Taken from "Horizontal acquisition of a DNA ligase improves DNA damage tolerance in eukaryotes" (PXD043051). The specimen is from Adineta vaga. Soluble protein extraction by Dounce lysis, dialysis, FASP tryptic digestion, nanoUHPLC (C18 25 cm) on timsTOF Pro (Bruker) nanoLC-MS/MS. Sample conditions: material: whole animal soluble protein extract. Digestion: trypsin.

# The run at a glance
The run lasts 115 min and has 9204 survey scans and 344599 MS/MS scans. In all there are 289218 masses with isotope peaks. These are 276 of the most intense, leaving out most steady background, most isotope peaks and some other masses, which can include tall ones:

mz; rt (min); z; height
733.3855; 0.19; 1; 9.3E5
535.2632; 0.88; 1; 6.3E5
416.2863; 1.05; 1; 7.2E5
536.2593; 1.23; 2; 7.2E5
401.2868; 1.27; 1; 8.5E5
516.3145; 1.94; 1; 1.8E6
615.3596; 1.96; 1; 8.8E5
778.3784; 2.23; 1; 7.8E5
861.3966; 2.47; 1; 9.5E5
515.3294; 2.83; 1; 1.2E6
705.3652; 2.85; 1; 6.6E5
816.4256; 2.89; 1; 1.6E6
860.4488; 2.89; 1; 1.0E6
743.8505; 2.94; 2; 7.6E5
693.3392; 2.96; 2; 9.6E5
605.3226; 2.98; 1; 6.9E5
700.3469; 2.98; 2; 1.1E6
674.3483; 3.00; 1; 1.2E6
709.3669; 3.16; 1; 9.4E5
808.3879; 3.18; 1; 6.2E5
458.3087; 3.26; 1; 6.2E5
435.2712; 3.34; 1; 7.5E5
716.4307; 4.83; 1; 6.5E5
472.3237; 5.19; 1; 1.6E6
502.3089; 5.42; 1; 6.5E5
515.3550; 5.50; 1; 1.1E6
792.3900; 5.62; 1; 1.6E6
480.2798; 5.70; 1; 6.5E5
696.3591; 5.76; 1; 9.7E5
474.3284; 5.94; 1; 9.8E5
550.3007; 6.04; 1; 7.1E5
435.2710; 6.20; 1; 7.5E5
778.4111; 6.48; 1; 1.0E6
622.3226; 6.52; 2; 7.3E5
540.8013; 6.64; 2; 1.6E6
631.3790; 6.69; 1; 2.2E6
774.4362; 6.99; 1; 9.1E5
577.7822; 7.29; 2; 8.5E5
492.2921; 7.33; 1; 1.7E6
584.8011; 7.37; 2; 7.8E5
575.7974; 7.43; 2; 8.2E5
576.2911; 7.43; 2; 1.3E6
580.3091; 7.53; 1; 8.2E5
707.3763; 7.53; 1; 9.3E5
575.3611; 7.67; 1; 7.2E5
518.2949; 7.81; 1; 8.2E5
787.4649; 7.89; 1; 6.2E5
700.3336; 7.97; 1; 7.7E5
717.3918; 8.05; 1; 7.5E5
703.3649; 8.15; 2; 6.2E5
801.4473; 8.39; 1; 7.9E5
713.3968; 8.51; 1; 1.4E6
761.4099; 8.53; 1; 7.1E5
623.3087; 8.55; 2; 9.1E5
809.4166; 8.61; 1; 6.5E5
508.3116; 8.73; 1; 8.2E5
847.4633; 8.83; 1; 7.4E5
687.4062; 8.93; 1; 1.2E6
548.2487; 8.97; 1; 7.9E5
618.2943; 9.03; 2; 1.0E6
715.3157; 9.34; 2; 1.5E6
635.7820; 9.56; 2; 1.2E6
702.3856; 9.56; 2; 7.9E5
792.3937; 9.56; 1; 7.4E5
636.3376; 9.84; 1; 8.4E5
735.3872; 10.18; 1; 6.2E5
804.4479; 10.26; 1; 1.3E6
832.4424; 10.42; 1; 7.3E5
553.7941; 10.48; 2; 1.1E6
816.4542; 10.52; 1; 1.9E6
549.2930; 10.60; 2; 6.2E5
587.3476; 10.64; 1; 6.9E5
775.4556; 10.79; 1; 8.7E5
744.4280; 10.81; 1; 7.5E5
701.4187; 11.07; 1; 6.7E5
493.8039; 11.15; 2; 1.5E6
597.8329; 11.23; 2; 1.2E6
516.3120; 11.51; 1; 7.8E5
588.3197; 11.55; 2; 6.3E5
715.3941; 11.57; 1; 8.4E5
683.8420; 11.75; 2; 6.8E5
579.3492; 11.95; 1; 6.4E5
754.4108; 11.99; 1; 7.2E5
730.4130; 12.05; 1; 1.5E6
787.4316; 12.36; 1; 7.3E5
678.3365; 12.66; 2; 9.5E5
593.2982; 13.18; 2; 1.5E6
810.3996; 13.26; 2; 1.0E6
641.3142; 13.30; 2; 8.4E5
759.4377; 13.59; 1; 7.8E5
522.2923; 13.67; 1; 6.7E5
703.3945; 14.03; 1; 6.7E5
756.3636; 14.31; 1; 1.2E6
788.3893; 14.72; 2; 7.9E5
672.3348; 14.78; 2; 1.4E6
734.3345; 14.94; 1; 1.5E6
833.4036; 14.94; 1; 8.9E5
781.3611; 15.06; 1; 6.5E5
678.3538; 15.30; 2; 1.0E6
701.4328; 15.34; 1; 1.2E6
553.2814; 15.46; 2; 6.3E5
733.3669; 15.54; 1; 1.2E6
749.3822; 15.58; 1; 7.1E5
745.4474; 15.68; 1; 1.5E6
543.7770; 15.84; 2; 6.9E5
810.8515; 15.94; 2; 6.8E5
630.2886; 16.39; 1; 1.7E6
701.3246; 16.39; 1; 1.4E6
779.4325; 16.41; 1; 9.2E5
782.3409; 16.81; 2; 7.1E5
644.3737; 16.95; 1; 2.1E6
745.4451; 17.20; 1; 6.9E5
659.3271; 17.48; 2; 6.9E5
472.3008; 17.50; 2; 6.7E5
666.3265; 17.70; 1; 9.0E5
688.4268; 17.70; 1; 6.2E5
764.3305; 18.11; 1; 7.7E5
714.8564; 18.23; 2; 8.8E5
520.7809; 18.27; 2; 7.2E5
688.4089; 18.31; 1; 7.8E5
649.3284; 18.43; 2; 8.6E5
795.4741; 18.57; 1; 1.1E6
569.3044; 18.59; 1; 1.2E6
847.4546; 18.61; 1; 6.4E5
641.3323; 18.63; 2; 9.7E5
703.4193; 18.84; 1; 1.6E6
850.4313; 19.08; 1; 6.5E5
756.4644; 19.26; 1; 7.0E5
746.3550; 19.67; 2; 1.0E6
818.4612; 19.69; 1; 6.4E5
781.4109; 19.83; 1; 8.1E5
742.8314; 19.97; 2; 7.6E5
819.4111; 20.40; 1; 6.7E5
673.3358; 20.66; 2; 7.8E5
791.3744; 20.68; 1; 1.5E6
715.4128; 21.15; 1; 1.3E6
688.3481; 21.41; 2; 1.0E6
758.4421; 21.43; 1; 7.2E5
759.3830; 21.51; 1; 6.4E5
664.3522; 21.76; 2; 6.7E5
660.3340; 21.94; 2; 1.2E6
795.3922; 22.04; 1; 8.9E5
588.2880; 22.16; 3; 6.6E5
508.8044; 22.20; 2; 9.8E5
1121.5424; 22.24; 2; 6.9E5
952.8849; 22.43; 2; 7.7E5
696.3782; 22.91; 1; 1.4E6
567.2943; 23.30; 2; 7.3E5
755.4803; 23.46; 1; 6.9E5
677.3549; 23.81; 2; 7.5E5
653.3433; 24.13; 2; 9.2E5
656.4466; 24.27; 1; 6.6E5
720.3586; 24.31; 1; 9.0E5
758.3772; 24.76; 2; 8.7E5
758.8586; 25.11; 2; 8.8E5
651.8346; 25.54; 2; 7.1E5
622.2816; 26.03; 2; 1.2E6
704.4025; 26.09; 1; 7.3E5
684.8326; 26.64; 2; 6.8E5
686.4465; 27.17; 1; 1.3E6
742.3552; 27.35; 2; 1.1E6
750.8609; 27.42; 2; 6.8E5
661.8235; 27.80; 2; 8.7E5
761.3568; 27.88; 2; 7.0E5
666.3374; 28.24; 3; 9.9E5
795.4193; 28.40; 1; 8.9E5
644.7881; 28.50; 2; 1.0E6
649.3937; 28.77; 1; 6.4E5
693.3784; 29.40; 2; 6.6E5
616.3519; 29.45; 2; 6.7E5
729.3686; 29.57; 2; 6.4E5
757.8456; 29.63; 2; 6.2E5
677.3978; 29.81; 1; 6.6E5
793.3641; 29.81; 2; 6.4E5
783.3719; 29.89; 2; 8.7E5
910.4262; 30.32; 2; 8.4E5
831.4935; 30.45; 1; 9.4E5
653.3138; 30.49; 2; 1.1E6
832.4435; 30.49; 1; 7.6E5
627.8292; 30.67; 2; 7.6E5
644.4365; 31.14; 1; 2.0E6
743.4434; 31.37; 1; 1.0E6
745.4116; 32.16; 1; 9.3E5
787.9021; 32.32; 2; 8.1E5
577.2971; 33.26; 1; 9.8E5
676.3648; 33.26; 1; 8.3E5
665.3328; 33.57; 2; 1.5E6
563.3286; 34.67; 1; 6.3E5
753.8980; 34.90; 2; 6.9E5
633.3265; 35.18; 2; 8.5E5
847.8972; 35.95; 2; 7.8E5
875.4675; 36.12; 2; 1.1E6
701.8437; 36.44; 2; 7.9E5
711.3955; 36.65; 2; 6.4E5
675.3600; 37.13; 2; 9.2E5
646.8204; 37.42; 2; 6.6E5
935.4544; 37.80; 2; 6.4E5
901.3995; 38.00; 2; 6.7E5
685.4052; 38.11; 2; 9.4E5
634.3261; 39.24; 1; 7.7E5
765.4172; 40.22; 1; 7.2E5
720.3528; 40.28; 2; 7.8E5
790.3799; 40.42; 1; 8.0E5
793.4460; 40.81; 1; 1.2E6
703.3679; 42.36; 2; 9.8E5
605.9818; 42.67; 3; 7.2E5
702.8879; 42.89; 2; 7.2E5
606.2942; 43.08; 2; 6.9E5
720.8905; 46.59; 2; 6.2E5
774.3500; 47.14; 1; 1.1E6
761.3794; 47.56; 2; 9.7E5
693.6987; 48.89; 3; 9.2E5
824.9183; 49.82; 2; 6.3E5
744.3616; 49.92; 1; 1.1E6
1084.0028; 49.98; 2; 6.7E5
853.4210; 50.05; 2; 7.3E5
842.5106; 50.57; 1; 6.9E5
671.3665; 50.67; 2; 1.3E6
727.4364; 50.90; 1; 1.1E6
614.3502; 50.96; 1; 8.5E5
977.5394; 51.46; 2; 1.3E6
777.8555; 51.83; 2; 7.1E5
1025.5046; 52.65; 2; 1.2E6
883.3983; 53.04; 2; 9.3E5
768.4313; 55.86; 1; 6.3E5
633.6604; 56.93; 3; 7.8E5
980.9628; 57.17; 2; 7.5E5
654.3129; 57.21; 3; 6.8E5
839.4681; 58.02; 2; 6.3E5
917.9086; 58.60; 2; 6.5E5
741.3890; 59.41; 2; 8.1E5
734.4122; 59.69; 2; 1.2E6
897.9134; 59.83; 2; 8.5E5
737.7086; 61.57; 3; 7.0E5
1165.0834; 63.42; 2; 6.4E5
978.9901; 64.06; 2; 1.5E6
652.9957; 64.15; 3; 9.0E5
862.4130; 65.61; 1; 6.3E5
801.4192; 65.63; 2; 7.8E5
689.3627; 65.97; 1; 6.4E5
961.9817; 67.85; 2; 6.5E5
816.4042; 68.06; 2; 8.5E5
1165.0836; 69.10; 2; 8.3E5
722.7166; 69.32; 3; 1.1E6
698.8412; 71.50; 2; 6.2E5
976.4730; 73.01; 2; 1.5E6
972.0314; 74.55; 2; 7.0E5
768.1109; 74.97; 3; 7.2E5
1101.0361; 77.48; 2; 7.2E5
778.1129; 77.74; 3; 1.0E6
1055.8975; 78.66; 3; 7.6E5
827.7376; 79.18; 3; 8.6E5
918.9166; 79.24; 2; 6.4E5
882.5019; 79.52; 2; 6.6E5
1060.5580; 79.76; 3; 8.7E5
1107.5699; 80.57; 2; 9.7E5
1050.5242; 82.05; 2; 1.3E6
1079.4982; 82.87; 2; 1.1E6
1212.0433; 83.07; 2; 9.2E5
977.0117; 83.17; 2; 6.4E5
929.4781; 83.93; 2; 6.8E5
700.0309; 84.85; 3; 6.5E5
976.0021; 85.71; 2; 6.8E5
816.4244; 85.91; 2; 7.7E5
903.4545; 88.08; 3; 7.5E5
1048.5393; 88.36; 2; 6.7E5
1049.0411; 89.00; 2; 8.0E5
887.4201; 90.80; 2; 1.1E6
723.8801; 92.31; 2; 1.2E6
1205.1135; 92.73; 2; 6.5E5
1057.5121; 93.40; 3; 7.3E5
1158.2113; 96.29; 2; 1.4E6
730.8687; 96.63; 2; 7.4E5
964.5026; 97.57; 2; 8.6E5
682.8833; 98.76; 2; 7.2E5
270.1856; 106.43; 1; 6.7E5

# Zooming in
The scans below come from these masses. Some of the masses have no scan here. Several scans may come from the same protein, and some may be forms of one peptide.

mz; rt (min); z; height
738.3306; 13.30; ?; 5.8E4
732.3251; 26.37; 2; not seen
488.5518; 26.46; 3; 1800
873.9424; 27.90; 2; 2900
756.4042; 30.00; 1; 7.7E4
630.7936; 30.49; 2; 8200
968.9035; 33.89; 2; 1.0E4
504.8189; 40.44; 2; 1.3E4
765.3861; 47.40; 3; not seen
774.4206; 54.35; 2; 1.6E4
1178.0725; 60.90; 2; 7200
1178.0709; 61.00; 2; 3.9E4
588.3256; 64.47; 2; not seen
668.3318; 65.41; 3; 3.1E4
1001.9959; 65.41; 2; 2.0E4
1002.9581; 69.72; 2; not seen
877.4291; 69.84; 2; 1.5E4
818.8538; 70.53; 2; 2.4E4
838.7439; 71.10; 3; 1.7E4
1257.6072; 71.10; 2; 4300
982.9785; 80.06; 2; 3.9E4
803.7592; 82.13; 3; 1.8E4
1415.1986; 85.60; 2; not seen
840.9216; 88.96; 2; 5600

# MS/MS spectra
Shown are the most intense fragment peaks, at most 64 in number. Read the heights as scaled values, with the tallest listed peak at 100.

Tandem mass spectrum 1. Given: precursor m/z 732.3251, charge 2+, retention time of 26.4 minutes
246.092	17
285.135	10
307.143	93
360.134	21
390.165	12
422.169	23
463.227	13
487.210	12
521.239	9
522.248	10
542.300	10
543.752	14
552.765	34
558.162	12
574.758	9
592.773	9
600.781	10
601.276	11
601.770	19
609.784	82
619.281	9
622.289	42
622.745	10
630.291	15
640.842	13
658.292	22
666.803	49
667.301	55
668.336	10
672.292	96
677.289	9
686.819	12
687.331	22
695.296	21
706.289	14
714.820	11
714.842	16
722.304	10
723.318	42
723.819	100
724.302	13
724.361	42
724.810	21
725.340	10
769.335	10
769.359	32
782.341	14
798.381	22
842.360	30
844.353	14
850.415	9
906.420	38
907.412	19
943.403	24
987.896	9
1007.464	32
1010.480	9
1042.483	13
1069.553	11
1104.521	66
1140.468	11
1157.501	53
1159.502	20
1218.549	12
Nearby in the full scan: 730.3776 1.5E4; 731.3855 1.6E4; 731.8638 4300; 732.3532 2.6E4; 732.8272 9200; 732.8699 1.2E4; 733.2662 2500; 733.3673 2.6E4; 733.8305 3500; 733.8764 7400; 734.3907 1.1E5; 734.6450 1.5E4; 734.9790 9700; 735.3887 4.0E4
Peptide candidates:
- MNNPTHFTVDC(cam)K (confidence 99%)
Protein: Calponin-homology (CH) domain-containing protein (XAT740_LOCUS12059, A0A814EYK4, Adineta ricciae)
Interpreted peaks:
mz,ion
307.143,y2
422.169,y3
521.239,y4
622.289,y5
769.359,y6
906.420,y7
1007.464,y8
1104.521,y9
552.765,y9++
1218.549,y10
609.784,y10++
666.803,y11++
246.092,b2
360.134,b3
695.296,b6
842.360,b7
943.403,b8
1042.483,b9
1157.501,b10
543.752,y9-H2O++
600.781,y10-H2O++
601.276,y10-NH3++
658.292,y11-NH3++
677.289,b6-H2O
1140.468,b10-NH3
667.301,a6
723.318,precursor-H2O++
723.819,precursor-NH3++
285.135,int HF

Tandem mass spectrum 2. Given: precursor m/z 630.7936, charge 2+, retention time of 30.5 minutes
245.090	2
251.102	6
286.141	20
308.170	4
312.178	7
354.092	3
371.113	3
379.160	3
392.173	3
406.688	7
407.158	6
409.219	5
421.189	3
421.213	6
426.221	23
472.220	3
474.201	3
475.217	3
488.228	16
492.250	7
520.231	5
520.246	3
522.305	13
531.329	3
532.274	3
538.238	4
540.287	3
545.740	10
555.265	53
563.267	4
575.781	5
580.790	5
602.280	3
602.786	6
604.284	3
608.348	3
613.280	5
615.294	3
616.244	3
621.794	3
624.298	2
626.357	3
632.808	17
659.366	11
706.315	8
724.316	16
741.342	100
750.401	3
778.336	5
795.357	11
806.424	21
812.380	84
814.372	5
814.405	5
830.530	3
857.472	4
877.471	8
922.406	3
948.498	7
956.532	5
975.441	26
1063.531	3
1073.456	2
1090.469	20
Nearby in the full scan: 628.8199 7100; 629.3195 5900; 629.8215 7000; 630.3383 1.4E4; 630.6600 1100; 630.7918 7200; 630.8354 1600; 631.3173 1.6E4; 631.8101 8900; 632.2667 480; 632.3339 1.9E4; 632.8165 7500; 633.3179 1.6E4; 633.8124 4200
Peptide candidates:
- GLDYAWENHR (confidence 99%)
Protein: Essential protein Yae1 N-terminal domain-containing protein (EDS130_LOCUS8534, A0A813Y4T0, Adineta ricciae)
Interpreted peaks:
mz,ion
312.178,y2
426.221,y3
555.265,y4
741.342,y5
812.380,y6
406.688,y6++
975.441,y7
488.228,y7++
1090.469,y8
545.740,y8++
602.280,y9++
286.141,b3
520.246,b5
706.315,b6
538.238,y4-NH3
724.316,y5-NH3
795.357,y6-NH3
1073.456,y8-NH3
621.794,precursor-H2O++
421.189,int YAW

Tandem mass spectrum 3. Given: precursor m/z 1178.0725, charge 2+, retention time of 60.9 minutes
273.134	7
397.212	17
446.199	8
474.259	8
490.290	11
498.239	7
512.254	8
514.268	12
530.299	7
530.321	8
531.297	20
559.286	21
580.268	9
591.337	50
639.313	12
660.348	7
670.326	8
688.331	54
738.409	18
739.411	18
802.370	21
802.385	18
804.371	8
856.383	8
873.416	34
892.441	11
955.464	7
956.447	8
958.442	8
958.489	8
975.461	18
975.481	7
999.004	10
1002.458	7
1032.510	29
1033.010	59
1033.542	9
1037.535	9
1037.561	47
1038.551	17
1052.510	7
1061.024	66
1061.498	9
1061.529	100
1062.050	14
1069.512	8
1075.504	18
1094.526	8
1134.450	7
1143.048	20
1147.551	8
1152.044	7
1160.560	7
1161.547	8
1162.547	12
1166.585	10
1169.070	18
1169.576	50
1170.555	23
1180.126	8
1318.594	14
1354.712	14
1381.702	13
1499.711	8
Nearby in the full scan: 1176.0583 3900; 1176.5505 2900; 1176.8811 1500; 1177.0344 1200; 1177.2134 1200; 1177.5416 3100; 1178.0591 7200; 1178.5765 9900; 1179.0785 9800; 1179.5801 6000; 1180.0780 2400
Peptide candidates:
- AYGPGLE(cam)GATTNEPTTFTIETK (confidence 50%)
Protein: Calponin-homology (CH) domain-containing protein (XAT740_LOCUS12059, A0A814EYK4, Adineta ricciae), if the peptide is right
Interpreted peaks:
mz,ion
490.290,y4
591.337,y5
738.409,y6
1037.561,y9
1166.585,y10
1381.702,y12
955.464,y17++
1032.510,y19++
1061.024,y20++
446.199,b5
559.286,b6
802.370,b8
873.416,b9
1075.504,b11
1318.594,b13
975.461,y18-NH3++
1052.510,y20-NH3++
956.447,b10-H2O
531.297,a6
1169.070,precursor-H2O++
1169.576,precursor-NH3++
1033.010,y19++ 13C
1061.529,y20++ 13C

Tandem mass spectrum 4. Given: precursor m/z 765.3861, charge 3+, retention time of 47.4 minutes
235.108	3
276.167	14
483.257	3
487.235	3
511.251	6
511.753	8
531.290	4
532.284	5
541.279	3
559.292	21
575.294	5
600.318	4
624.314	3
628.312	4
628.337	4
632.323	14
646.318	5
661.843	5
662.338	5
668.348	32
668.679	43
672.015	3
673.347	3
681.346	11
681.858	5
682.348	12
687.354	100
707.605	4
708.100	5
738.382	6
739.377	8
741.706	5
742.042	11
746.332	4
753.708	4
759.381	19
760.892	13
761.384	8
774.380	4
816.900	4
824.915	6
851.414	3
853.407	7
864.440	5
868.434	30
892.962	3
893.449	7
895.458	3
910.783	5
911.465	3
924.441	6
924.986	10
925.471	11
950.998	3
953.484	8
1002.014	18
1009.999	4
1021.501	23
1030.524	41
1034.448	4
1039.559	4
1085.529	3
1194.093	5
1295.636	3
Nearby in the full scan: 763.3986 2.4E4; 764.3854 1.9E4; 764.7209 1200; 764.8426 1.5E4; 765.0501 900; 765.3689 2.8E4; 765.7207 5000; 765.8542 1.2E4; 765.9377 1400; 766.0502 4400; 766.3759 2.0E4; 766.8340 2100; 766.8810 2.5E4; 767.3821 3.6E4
Peptide candidates:
- AYGPGLSQGTVNKPADFTVDTR (confidence 99%)
Protein: Calponin-homology (CH) domain-containing protein (XAT740_LOCUS12059, A0A814EYK4, Adineta ricciae)
Interpreted peaks:
mz,ion
276.167,y2
738.382,y6
853.407,y7
924.441,y8
1021.501,y9
511.251,y9++
575.294,y10++
632.323,y11++
681.858,y12++
760.892,y14++
824.915,y15++
868.434,y16++
924.986,y17++
953.484,y18++
1002.014,y19++
668.348,y19+++
1030.524,y20++
687.354,y20+++
741.706,y21+++
235.108,b2
559.292,b6
646.318,b7
774.380,b8
1009.999,b20++
673.347,y12-NH3++
541.279,b6-H2O
628.312,b7-H2O
628.337,b13-H2O++
531.290,a6
759.381,precursor-H2O+++
483.257,int PGLSQ
668.679,y19+++ 13C
742.042,y21+++ 13C

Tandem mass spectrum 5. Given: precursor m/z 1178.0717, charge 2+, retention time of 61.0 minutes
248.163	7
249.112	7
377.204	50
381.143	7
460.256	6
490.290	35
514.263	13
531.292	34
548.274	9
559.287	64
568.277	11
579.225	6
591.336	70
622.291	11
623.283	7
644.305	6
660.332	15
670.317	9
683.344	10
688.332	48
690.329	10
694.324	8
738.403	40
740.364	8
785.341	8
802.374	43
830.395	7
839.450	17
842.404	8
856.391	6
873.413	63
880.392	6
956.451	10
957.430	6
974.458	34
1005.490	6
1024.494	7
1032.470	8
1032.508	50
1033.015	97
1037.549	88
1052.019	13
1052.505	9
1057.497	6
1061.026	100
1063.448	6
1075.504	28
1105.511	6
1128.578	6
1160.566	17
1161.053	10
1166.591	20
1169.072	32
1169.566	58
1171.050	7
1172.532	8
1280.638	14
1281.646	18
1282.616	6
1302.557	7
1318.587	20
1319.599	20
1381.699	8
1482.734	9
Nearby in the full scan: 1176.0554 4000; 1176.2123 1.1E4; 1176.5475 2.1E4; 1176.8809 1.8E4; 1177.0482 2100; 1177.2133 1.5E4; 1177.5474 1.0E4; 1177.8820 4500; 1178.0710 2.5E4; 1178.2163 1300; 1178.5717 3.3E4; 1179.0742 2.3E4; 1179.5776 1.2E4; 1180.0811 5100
Peptide candidates:
- AYGPGLE(cam)GATTNEPTTFTIETK (confidence 50%)
Protein: Calponin-homology (CH) domain-containing protein (XAT740_LOCUS12059, A0A814EYK4, Adineta ricciae), if the peptide is right
Interpreted peaks:
mz,ion
248.163,y2
377.204,y3
490.290,y4
591.336,y5
738.403,y6
839.450,y7
1037.549,y9
1166.591,y10
1280.638,y11
1381.699,y12
1482.734,y13
1032.508,y19++
1061.026,y20++
559.287,b6
802.374,b8
873.413,b9
974.458,b10
1075.504,b11
1318.587,b13
1052.019,y20-H2O++
1052.505,y20-NH3++
956.451,b10-H2O
1057.497,b11-H2O
1172.532,b12-NH3
531.292,a6
1169.072,precursor-H2O++
1169.566,precursor-NH3++
548.274,int PTTFT
1033.015,y19++ 13C
1281.646,y11 13C
1319.599,b13 13C

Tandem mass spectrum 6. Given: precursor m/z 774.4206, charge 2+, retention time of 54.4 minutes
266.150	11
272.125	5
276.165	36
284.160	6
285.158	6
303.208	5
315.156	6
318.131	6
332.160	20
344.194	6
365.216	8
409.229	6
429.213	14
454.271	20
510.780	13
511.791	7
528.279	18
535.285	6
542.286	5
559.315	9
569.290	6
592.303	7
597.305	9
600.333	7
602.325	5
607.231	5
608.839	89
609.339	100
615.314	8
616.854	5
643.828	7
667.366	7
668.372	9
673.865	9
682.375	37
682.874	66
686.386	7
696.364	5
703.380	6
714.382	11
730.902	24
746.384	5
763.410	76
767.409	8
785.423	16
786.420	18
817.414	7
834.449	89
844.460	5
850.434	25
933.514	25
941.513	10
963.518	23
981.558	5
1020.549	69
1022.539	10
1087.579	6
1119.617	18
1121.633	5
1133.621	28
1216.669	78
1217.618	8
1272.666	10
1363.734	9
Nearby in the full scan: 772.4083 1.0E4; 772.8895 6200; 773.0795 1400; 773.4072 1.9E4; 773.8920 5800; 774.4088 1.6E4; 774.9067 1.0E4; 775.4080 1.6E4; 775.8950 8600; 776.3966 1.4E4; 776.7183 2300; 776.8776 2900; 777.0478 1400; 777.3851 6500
Peptide candidates:
- SPFPVSVAPFKDTR (confidence 99%)
Protein: Calponin-homology (CH) domain-containing protein (XAT740_LOCUS12059, A0A814EYK4, Adineta ricciae)
Interpreted peaks:
mz,ion
276.165,y2
763.410,y6
834.449,y7
933.514,y8
1020.549,y9
510.780,y9++
1119.617,y10
1216.669,y11
608.839,y11++
1363.734,y12
682.375,y12++
730.902,y13++
332.160,b3
429.213,b4
528.279,b5
615.314,b6
714.382,b7
785.423,b8
1272.666,b12
746.384,y6-NH3
817.414,y7-NH3
600.333,y11-NH3++
673.865,y12-NH3++
597.305,b6-H2O
696.364,b7-H2O
767.409,b8-H2O
686.386,a7
266.150,int PVS-H2O
284.160,int PVS
609.339,y11++ 13C

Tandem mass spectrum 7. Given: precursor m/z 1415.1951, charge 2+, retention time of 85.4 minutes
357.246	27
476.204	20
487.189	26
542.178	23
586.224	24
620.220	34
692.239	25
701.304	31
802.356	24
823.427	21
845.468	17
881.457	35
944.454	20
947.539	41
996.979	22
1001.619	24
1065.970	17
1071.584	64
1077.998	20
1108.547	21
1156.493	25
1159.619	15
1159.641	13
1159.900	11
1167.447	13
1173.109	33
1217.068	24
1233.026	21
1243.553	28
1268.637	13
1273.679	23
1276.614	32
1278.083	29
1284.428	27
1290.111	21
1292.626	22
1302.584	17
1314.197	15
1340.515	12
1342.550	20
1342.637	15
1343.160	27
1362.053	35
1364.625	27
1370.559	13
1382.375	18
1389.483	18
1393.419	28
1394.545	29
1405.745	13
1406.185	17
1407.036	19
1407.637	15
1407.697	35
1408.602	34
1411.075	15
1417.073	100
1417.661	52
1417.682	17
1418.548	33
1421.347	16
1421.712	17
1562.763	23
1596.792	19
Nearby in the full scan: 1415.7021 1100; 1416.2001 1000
Peptide candidates: unassigned

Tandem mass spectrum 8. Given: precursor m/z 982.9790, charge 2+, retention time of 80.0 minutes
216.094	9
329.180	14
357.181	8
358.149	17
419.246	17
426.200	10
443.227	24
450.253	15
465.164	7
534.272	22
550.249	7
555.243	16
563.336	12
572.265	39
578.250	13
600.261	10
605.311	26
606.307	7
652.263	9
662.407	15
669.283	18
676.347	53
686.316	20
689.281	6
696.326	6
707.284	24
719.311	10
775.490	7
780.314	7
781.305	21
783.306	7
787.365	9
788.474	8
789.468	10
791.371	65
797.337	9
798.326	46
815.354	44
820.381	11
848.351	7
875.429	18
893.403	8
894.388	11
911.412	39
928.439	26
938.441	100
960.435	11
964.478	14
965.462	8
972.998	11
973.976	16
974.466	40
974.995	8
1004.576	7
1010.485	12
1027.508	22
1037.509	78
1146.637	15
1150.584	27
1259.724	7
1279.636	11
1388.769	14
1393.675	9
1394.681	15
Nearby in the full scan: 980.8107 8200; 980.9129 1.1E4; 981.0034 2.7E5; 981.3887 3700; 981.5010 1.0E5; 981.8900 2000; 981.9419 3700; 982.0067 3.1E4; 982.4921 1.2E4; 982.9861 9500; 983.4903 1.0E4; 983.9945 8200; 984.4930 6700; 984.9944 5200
Peptide candidates: none found

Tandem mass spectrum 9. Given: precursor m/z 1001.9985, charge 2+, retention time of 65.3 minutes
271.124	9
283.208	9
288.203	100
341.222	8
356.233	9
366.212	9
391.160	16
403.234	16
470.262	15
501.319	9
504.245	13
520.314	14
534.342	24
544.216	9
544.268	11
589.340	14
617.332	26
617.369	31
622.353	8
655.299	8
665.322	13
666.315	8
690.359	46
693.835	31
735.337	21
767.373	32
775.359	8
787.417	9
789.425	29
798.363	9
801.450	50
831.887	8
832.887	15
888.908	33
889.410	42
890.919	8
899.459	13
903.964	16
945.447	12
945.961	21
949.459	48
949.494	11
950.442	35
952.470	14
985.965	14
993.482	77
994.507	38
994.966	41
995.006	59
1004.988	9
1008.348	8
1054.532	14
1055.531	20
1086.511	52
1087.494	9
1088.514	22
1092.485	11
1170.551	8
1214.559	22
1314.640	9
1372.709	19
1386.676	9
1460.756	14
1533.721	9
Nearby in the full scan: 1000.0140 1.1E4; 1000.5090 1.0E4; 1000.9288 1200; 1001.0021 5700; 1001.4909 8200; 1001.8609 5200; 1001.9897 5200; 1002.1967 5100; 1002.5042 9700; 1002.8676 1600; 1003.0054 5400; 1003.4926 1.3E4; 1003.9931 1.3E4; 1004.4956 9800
Peptide candidates:
- ILNEFGGSVHC(cam)VTWDIR (confidence 99%)
Protein: Glycine amidinotransferase (IZO911_LOCUS38355, A0A818JCT3, Adineta steineri)
Interpreted peaks:
mz,ion
288.203,y2
403.234,y3
690.359,y5
789.425,y6
949.459,y7
1086.511,y8
665.322,y11++
1386.676,y12
693.835,y12++
1533.721,y13
767.373,y13++
831.887,y14++
888.908,y15++
945.447,y16++
341.222,b3
470.262,b4
617.332,b5
1054.532,b10
1214.559,b11
899.459,b9-H2O
993.482,precursor-NH3++
391.160,int NEF
504.245,int LNEF
889.410,y15++ 13C

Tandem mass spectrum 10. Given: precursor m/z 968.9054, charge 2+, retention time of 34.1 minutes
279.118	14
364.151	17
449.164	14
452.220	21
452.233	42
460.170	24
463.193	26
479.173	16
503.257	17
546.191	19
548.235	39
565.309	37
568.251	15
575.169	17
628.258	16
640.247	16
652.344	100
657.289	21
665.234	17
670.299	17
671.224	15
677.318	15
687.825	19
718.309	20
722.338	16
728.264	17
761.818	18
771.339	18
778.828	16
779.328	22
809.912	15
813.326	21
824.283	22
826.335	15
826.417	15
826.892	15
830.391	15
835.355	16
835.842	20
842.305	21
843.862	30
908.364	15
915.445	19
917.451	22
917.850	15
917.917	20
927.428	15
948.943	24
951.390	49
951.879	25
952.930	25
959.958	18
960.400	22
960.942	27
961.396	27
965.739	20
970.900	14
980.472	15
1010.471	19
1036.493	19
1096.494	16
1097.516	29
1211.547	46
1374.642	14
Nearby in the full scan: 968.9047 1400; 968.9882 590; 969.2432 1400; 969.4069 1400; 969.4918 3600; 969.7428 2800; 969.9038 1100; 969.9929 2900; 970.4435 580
Peptide candidates:
- SYMSEENSNDQSLNYR (confidence 90%)
Protein: Ubiquitin carboxyl-terminal hydrolase (OKA104_LOCUS9497, A0A818REM4, Adineta steineri)
Interpreted peaks:
mz,ion
452.220,y3
565.309,y4
652.344,y5
1096.494,y9
670.299,y11++
843.862,y14++
835.355,y14-NH3++
824.283,b7-NH3
960.400,precursor-NH3++
460.170,int SEEN

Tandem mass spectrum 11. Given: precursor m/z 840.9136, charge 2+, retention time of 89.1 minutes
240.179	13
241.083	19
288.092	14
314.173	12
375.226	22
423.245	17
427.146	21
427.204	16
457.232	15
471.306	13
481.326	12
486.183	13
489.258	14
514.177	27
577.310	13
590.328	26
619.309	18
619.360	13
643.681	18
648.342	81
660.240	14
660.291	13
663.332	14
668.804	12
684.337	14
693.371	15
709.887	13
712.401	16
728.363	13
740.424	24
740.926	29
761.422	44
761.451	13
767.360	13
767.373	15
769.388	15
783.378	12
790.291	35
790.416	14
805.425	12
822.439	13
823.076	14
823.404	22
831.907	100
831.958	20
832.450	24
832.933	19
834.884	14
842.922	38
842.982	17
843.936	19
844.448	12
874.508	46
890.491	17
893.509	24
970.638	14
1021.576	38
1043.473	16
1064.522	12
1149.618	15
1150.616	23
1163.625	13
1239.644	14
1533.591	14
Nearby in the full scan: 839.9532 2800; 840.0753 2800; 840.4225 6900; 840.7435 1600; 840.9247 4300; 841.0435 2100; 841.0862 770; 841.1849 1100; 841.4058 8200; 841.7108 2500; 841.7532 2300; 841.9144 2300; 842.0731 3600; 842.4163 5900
Peptide candidates:
- QEDASEFLIC(cam)LIDK (confidence 90%)
Protein: Ubiquitin carboxyl-terminal hydrolase (OKA104_LOCUS9497, A0A818REM4, Adineta steineri)
Interpreted peaks:
mz,ion
375.226,y3
648.342,y5
761.422,y6
874.508,y7
1021.576,y8
1150.616,y9
660.240,b6
241.083,b2-NH3
427.146,b4-NH3
514.177,b5-NH3
790.291,b7-NH3
831.907,precursor-H2O++

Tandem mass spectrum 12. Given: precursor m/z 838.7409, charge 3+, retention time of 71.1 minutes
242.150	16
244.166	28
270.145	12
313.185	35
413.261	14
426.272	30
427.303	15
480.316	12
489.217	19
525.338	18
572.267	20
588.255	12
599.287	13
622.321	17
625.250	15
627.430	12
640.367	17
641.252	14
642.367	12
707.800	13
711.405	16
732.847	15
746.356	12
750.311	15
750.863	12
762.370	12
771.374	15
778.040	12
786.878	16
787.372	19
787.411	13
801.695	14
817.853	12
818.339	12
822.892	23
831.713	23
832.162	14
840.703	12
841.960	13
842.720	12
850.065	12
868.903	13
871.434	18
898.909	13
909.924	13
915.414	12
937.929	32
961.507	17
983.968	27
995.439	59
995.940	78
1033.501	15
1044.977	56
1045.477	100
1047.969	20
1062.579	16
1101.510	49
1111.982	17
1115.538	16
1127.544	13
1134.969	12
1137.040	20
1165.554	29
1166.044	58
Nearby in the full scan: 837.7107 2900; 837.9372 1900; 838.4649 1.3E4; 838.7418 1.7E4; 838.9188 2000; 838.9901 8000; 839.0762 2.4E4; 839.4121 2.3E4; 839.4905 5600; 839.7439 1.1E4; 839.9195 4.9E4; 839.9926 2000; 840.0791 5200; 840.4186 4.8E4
Peptide candidates:
- AIGALVDAC(cam)APGLYPDWNDRDPK (confidence 99%)
Protein: Calponin-homology (CH) domain-containing protein (XAT740_LOCUS12059, A0A814EYK4, Adineta ricciae)
Interpreted peaks:
mz,ion
244.166,y2
1045.477,y8
786.878,y13++
937.929,y16++
995.439,y17++
1044.977,y18++
1101.510,y19++
1137.040,y20++
1165.554,y21++
242.150,b3
313.185,b4
426.272,b5
525.338,b6
640.367,b7
711.405,b8
871.434,b9
995.940,y17++ 13C

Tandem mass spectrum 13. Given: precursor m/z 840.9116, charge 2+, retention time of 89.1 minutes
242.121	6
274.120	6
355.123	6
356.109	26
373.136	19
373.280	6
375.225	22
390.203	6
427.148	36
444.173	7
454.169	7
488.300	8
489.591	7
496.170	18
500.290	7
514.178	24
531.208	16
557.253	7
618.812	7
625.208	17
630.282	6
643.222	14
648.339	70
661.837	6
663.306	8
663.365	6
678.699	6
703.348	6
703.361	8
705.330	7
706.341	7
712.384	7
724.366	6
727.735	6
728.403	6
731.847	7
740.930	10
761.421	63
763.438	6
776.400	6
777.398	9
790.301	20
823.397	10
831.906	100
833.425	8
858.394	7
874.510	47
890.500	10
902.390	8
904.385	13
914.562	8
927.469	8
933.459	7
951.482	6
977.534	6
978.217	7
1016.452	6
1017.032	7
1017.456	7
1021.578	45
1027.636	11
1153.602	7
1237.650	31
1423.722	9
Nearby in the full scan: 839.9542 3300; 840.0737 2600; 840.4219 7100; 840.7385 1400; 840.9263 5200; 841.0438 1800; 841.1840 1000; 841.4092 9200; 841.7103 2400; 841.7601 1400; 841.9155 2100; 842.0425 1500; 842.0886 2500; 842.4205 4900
The same precursor as scan 11 and at about the same time. The peaks in common include that scan's y3, y5, y6, y7 and y8.
Peptide candidates:
- QEDASEFLIC(cam)LIDK (confidence 99%)
Protein: Ubiquitin carboxyl-terminal hydrolase (OKA104_LOCUS9497, A0A818REM4, Adineta steineri)
Interpreted peaks:
mz,ion
375.225,y3
648.339,y5
761.421,y6
874.510,y7
1021.578,y8
1237.650,y10
1423.722,y12
373.136,b3
444.173,b4
531.208,b5
703.361,y12-H2O++
355.123,b3-H2O
356.109,b3-NH3
427.148,b4-NH3
514.178,b5-NH3
643.222,b6-NH3
902.390,b8-H2O
1016.452,b9-NH3
831.906,precursor-H2O++
274.120,int IC(cam)
390.203,int EFL
500.290,int LIC(cam)L
1017.456,b9-NH3 13C

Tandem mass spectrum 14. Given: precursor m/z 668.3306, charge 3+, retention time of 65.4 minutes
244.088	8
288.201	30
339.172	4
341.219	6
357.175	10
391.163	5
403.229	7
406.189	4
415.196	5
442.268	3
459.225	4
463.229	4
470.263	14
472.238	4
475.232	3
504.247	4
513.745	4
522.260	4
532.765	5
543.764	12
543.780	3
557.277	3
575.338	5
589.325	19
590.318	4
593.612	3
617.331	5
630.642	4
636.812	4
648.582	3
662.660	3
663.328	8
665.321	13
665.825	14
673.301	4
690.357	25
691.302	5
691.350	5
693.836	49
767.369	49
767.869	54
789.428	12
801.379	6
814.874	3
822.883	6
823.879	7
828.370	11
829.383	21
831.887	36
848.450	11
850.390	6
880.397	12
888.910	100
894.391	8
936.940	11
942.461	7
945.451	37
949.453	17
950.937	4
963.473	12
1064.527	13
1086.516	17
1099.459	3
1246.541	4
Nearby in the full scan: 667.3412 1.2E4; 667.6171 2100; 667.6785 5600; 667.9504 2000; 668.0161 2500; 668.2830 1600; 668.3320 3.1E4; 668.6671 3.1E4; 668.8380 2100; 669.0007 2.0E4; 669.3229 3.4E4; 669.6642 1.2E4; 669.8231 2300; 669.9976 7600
The same neutral mass as scan 9, in a different charge state and at about the same time. The peaks in common include scan 9's y7, y8, y11++, y12++, y13++, y14++, y15++ and y16++.
Peptide candidates:
- ILNEFGGSVHC(cam)VTWDIR (confidence 99%)
Protein: Glycine amidinotransferase (IZO911_LOCUS38355, A0A818JCT3, Adineta steineri)
Interpreted peaks:
mz,ion
288.201,y2
403.229,y3
690.357,y5
789.428,y6
949.453,y7
475.232,y7++
1086.516,y8
543.764,y8++
636.812,y10++
665.321,y11++
693.836,y12++
767.369,y13++
831.887,y14++
888.910,y15++
945.451,y16++
630.642,y16+++
341.219,b3
470.263,b4
617.331,b5
822.883,y14-H2O++
880.397,y15-NH3++
936.940,y16-NH3++
801.379,b8-NH3
442.268,a4
662.660,precursor-NH3+++
357.175,int LNE
391.163,int NEF
415.196,int WDI
504.247,int LNEF
665.825,y11++ 13C
767.869,y13++ 13C

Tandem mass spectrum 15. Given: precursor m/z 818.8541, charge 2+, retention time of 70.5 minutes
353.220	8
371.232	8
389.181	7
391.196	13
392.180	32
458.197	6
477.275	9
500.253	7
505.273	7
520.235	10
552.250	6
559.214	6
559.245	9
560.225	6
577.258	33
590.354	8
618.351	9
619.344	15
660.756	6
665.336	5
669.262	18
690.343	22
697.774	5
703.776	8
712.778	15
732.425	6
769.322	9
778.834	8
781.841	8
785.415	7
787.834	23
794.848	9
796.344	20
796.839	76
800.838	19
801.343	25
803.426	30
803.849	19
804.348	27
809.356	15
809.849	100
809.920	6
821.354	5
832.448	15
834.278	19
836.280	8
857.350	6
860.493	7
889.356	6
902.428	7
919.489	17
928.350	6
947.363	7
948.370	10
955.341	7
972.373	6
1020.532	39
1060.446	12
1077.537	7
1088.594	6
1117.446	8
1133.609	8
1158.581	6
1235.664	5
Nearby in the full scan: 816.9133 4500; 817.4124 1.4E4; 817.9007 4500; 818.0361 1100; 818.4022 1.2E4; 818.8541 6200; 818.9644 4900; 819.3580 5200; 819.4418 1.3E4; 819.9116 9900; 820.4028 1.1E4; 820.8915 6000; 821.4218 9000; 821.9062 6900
Peptide candidates: no reliable match

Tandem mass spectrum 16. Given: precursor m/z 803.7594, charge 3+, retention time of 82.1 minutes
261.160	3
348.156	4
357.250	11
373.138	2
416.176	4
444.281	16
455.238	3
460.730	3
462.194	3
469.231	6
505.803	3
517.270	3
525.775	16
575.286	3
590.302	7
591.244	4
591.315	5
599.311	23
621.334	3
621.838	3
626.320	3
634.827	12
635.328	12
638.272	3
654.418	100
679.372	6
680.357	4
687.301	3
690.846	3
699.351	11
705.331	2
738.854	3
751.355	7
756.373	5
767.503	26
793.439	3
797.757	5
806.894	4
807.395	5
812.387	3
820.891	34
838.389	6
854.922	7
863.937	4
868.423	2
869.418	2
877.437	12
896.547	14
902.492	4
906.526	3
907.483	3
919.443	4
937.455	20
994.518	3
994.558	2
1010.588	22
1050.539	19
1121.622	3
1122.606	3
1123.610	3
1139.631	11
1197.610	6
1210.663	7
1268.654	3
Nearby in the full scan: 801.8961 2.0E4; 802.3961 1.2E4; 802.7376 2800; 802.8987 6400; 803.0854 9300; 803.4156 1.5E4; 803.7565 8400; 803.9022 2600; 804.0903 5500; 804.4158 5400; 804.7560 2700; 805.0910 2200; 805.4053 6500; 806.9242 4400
Peptide candidates:
- SPGVHC(cam)ISVLFSDNEIPISPLK (confidence 99%)
Protein: Calponin-homology (CH) domain-containing protein (XAT740_LOCUS12059, A0A814EYK4, Adineta ricciae)
Interpreted peaks:
mz,ion
357.250,y3
444.281,y4
654.418,y6
767.503,y7
896.547,y8
1010.588,y9
505.803,y9++
680.357,y12++
638.272,b6
751.355,b7
838.389,b8
937.455,b9
469.231,b9++
1050.539,b10
525.775,b10++
1197.610,b11
599.311,b11++
919.443,b9-H2O
590.302,b11-H2O++
869.418,b16-H2O++
797.757,precursor-H2O+++
261.160,int LF

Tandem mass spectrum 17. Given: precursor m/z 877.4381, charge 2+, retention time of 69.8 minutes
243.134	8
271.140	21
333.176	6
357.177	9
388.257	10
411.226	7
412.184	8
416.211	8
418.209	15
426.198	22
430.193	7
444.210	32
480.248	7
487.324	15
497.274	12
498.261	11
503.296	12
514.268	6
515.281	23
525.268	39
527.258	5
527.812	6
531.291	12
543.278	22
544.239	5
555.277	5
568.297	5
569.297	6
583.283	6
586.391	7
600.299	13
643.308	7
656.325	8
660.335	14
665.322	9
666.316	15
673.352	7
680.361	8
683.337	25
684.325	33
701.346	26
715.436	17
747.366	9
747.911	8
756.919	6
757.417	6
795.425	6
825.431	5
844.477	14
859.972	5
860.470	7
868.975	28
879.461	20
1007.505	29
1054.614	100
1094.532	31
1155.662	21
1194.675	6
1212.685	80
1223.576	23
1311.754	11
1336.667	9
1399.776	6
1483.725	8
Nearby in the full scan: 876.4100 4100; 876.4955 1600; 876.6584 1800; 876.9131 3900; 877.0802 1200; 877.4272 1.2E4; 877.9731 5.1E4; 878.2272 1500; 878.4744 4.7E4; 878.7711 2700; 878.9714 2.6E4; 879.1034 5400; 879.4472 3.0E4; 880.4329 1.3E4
Peptide candidates:
- NGVFLESPTEFTVDAK (confidence 90%)
Protein: Calponin-homology (CH) domain-containing protein (XAT740_LOCUS12059, A0A814EYK4, Adineta ricciae)
Interpreted peaks:
mz,ion
333.176,y3
680.361,y6
1007.505,y9
1094.532,y10
1223.576,y11
1336.667,y12
1483.725,y13
271.140,b3
418.209,b4
531.291,b5
660.335,b6
747.366,b7
515.281,y5-H2O
514.268,b5-NH3
643.308,b6-NH3
503.296,a5

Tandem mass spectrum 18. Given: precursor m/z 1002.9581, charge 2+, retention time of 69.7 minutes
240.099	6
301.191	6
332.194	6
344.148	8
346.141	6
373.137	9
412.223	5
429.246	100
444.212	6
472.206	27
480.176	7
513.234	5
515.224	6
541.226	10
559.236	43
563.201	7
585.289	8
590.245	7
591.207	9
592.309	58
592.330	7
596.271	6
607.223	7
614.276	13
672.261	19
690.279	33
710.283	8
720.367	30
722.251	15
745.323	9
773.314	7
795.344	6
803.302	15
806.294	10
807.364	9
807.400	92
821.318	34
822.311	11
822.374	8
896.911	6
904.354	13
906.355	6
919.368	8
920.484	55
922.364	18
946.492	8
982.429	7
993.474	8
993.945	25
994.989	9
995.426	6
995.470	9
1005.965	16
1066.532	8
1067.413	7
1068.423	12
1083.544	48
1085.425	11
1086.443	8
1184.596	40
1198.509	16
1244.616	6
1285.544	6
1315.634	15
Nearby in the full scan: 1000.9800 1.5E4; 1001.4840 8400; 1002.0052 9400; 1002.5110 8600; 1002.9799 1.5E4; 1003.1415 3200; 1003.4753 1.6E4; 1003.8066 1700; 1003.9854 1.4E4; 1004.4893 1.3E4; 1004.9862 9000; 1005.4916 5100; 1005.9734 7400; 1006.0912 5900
Peptide candidates:
- VDEQSMMTYLSQYPNAK (confidence 99%)
Protein: Calponin-homology (CH) domain-containing protein (XAT740_LOCUS12059, A0A814EYK4, Adineta ricciae)
Interpreted peaks:
mz,ion
332.194,y3
429.246,y4
592.309,y5
720.367,y6
807.400,y7
920.484,y8
1083.544,y9
1184.596,y10
1315.634,y11
344.148,b3
472.206,b4
559.236,b5
690.279,b6
821.318,b7
922.364,b8
1085.425,b9
1198.509,b10
1285.544,b11
412.223,y4-NH3
541.226,b5-H2O
672.261,b6-H2O
803.302,b7-H2O
904.354,b8-H2O
1067.413,b9-H2O
444.212,a4
993.945,precursor-H2O++
373.137,int DEQ

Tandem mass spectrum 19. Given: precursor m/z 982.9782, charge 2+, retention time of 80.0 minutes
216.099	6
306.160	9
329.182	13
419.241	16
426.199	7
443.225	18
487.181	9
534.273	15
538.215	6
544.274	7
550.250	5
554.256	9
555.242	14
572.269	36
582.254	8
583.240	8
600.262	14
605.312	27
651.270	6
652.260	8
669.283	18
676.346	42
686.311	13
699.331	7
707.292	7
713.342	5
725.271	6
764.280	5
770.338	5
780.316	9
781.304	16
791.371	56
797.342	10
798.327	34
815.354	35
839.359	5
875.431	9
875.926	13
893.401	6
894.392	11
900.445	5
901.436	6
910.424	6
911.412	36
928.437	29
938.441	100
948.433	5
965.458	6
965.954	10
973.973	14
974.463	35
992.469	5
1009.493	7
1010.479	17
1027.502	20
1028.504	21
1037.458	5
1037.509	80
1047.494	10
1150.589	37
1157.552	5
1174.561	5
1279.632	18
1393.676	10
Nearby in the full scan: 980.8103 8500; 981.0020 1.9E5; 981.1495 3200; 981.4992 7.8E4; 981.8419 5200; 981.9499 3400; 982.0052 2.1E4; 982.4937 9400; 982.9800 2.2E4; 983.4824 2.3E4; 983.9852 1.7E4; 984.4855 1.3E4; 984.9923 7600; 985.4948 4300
Peptide candidates:
- TNLNENEIAFD(me)AAD(me)IMR (confidence 60%)
Protein: Glycine amidinotransferase (IZO911_LOCUS38355, A0A818JCT3, Adineta steineri), if the peptide is right
Interpreted peaks:
mz,ion
306.160,y2
419.241,y3
1037.509,y9
1150.589,y10
1279.632,y11
1393.676,y12
875.431,y15++
216.099,b2
329.182,b3
443.225,b4
572.269,b5
686.311,b6
815.354,b7
928.437,b8
426.199,b4-NH3
554.256,b5-H2O
555.242,b5-NH3
669.283,b6-NH3
797.342,b7-H2O
798.327,b7-NH3
910.424,b8-H2O
911.412,b8-NH3
544.274,a5
900.445,a8
973.973,precursor-H2O++
974.463,precursor-NH3++
487.181,int NENE
875.926,y15++ 13C

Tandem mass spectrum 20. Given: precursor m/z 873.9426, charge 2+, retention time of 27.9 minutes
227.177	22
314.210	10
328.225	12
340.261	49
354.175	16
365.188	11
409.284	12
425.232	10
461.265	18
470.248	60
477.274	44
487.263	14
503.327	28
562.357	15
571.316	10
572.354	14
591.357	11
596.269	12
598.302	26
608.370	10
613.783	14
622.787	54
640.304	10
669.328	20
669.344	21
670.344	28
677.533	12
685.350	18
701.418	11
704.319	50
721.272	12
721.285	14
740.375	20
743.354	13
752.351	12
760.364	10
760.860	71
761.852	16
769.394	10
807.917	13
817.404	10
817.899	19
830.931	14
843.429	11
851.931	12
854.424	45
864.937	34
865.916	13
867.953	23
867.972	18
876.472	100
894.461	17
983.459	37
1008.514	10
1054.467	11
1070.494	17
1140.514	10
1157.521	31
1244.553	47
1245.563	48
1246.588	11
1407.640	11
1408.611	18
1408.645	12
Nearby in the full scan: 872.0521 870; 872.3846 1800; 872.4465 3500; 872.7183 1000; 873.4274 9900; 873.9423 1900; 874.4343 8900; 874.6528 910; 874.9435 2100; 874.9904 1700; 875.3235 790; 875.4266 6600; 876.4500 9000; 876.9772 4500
Peptide candidates:
- LILYSSSENAAGAHSAR (confidence 99%)
Protein: Leucine rich repeat protein (EDS130_LOCUS82, A0A813MEY7, Adineta ricciae)
Interpreted peaks:
mz,ion
470.248,y4
598.302,y6
669.344,y7
740.375,y8
854.424,y9
983.459,y10
1070.494,y11
1157.521,y12
1244.553,y13
622.787,y13++
1407.640,y14
704.319,y14++
760.860,y15++
817.404,y16++
227.177,b2
340.261,b3
503.327,b4
1140.514,y12-NH3
613.783,y13-H2O++
752.351,y15-NH3++
572.354,b5-H2O
864.937,precursor-H2O++
477.274,int ILYS
817.899,y16++ 13C
1245.563,y13 13C
1408.645,y14 13C

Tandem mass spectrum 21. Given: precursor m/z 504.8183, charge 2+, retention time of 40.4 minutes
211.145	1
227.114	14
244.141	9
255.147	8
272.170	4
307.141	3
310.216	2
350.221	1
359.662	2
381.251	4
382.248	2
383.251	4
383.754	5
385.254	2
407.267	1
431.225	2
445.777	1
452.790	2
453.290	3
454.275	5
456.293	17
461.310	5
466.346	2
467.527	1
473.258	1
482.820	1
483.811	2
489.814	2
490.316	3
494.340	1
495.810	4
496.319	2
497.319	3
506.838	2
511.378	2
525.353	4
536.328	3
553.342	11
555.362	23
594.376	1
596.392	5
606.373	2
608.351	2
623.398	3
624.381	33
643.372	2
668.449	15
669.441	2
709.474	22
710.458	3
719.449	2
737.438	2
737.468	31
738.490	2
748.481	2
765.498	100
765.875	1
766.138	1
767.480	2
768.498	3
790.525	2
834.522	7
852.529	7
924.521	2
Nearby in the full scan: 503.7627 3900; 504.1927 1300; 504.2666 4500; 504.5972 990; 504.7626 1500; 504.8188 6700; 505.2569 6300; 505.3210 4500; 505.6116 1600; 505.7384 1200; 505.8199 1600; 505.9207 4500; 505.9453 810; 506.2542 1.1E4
Peptide candidates:
- RVTPAVIPR (confidence 50%)
Protein: BTB domain-containing protein (EDS130_LOCUS9233, A0A813YX95, Adineta ricciae), if the peptide is right
Interpreted peaks:
mz,ion
272.170,y2
385.254,y3
555.362,y5
852.529,y8
454.275,b4
624.381,b6
737.468,b7
834.522,b8
255.147,y2-NH3
606.373,b6-H2O
719.449,b7-H2O
709.474,a7
495.810,precursor-H2O++
381.251,int PAVI

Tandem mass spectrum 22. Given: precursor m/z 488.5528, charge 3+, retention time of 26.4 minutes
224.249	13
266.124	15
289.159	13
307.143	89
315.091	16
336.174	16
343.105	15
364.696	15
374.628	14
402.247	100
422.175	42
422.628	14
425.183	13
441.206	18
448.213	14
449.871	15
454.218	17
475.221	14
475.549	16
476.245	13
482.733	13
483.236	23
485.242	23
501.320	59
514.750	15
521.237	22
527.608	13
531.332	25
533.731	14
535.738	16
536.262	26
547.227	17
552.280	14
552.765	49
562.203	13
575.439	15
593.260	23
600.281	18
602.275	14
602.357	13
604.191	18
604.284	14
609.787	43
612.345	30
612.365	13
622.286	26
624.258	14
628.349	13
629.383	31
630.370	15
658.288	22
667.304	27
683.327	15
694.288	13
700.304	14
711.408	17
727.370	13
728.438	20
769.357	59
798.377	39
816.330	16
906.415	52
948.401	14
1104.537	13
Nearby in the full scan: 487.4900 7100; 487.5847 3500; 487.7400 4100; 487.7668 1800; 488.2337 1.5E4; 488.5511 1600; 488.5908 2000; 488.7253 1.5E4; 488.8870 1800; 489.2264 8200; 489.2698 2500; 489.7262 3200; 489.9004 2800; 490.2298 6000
Same neutral mass as scan 1, at another charge and at about the same time. Recurring here: that scan's y2, y3, y4, y5, y6, y7, y9++ and y10++.
Peptide candidates:
- MNNPTHFTVDC(cam)K (confidence 99%)
Protein: Calponin-homology (CH) domain-containing protein (XAT740_LOCUS12059, A0A814EYK4, Adineta ricciae)
Interpreted peaks:
mz,ion
307.143,y2
422.175,y3
521.237,y4
622.286,y5
769.357,y6
906.415,y7
552.765,y9++
609.787,y10++
604.284,y5-H2O
658.288,y11-NH3++
343.105,b3-NH3
483.236,int PTHF

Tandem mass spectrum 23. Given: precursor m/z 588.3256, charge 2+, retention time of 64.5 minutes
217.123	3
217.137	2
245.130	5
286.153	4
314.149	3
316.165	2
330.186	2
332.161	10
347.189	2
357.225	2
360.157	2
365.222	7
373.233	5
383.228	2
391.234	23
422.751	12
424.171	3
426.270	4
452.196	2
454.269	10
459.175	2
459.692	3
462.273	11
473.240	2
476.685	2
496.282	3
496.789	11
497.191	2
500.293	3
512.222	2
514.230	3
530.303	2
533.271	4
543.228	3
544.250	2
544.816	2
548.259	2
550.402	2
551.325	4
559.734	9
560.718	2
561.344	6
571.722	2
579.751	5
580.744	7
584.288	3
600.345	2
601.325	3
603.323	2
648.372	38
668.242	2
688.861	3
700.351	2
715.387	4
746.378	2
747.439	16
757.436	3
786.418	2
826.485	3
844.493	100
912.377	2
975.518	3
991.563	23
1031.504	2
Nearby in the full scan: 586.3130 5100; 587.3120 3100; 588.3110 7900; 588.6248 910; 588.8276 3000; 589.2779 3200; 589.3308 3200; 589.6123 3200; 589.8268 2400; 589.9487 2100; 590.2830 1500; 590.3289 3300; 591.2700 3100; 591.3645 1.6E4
Relative to scan 6, this peptide measures about 372.19 Da lighter. Recurring here: that scan's b3. Moved by the same mass, divided by the ion's charge: scan 6's y9 to 648.372 (y6 here), y10 to 747.439 (y7 here), y11 to 844.493 (y8 here), y11++ to 422.751 (y8++ here), y12 to 991.563 (y9 here).
Peptide candidates:
- SPFPVSVAPFK (confidence 99%)
Protein: Calponin-homology (CH) domain-containing protein (XAT740_LOCUS12059, A0A814EYK4, Adineta ricciae)
Interpreted peaks:
mz,ion
391.234,y3
462.273,y4
561.344,y5
648.372,y6
747.439,y7
844.493,y8
422.751,y8++
991.563,y9
496.282,y9++
544.816,y10++
332.161,b3
365.222,y7-H2O++
826.485,y8-H2O
314.149,b3-H2O
245.130,int PF
316.165,int APF
383.228,int PVSV
454.269,int PVSVA

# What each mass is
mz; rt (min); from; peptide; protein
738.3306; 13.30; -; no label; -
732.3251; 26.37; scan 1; MNNPTHFTVDC(cam)K; Calponin-homology (CH) domain-containing protein (A0A814EYK4)
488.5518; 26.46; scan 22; MNNPTHFTVDC(cam)K; Calponin-homology (CH) domain-containing protein (A0A814EYK4)
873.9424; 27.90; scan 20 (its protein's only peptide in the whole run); LILYSSSENAAGAHSAR; Leucine rich repeat protein (A0A813MEY7) (rests on one peptide)
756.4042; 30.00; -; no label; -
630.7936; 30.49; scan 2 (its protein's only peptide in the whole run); GLDYAWENHR; Essential protein Yae1 N-terminal domain-containing protein (A0A813Y4T0) (rests on one peptide)
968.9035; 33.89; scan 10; SYMSEENSNDQSLNYR; Ubiquitin carboxyl-terminal hydrolase (A0A818REM4)
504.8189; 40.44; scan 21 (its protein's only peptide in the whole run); RVTPAVIPR (uncertain); BTB domain-containing protein (A0A813YX95), if the peptide is right (rests on one peptide)
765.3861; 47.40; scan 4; AYGPGLSQGTVNKPADFTVDTR; Calponin-homology (CH) domain-containing protein (A0A814EYK4)
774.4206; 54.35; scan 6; SPFPVSVAPFKDTR; Calponin-homology (CH) domain-containing protein (A0A814EYK4)
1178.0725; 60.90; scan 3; AYGPGLE(cam)GATTNEPTTFTIETK (only a guess); Calponin-homology (CH) domain-containing protein (A0A814EYK4), if the peptide is right
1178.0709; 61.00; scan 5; AYGPGLE(cam)GATTNEPTTFTIETK (only a guess); Calponin-homology (CH) domain-containing protein (A0A814EYK4), if the peptide is right
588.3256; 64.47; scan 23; SPFPVSVAPFK; Calponin-homology (CH) domain-containing protein (A0A814EYK4)
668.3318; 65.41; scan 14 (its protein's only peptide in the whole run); ILNEFGGSVHC(cam)VTWDIR; Glycine amidinotransferase (A0A818JCT3) (rests on one peptide)
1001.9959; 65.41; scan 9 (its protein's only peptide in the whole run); ILNEFGGSVHC(cam)VTWDIR; Glycine amidinotransferase (A0A818JCT3) (rests on one peptide)
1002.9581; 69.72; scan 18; VDEQSMMTYLSQYPNAK; Calponin-homology (CH) domain-containing protein (A0A814EYK4)
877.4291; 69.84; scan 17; NGVFLESPTEFTVDAK; Calponin-homology (CH) domain-containing protein (A0A814EYK4)
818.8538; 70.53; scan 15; no label; -
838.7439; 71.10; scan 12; AIGALVDAC(cam)APGLYPDWNDRDPK; Calponin-homology (CH) domain-containing protein (A0A814EYK4)
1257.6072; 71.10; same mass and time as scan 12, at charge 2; AIGALVDAC(cam)APGLYPDWNDRDPK; Calponin-homology (CH) domain-containing protein (A0A814EYK4)
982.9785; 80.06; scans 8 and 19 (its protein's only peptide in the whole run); TNLNENEIAFD(me)AAD(me)IMR (uncertain); Glycine amidinotransferase (A0A818JCT3), if the peptide is right (rests on one peptide)
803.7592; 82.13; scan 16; SPGVHC(cam)ISVLFSDNEIPISPLK; Calponin-homology (CH) domain-containing protein (A0A814EYK4)
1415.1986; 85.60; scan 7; no label; -
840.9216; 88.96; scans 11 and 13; QEDASEFLIC(cam)LIDK; Ubiquitin carboxyl-terminal hydrolase (A0A818REM4)

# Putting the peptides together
- Scans 1, 4, 6, 12, 16, 17, 18, 22 and 23: 8 peptides of Calponin-homology (CH) domain-containing protein (XAT740_LOCUS12059, A0A814EYK4, Adineta ricciae). These scans cover residues 217-239, 272-288, 585-598, 803-814, 853-874, 982-1003 and 1083-1098 of its 1245 residues. Scans 3 and 5 may belong here too.
- Scans 10, 11 and 13: 2 peptides of Ubiquitin carboxyl-terminal hydrolase (OKA104_LOCUS9497, A0A818REM4, Adineta steineri). These scans cover residues 223-236 and 382-397 of its 729 residues.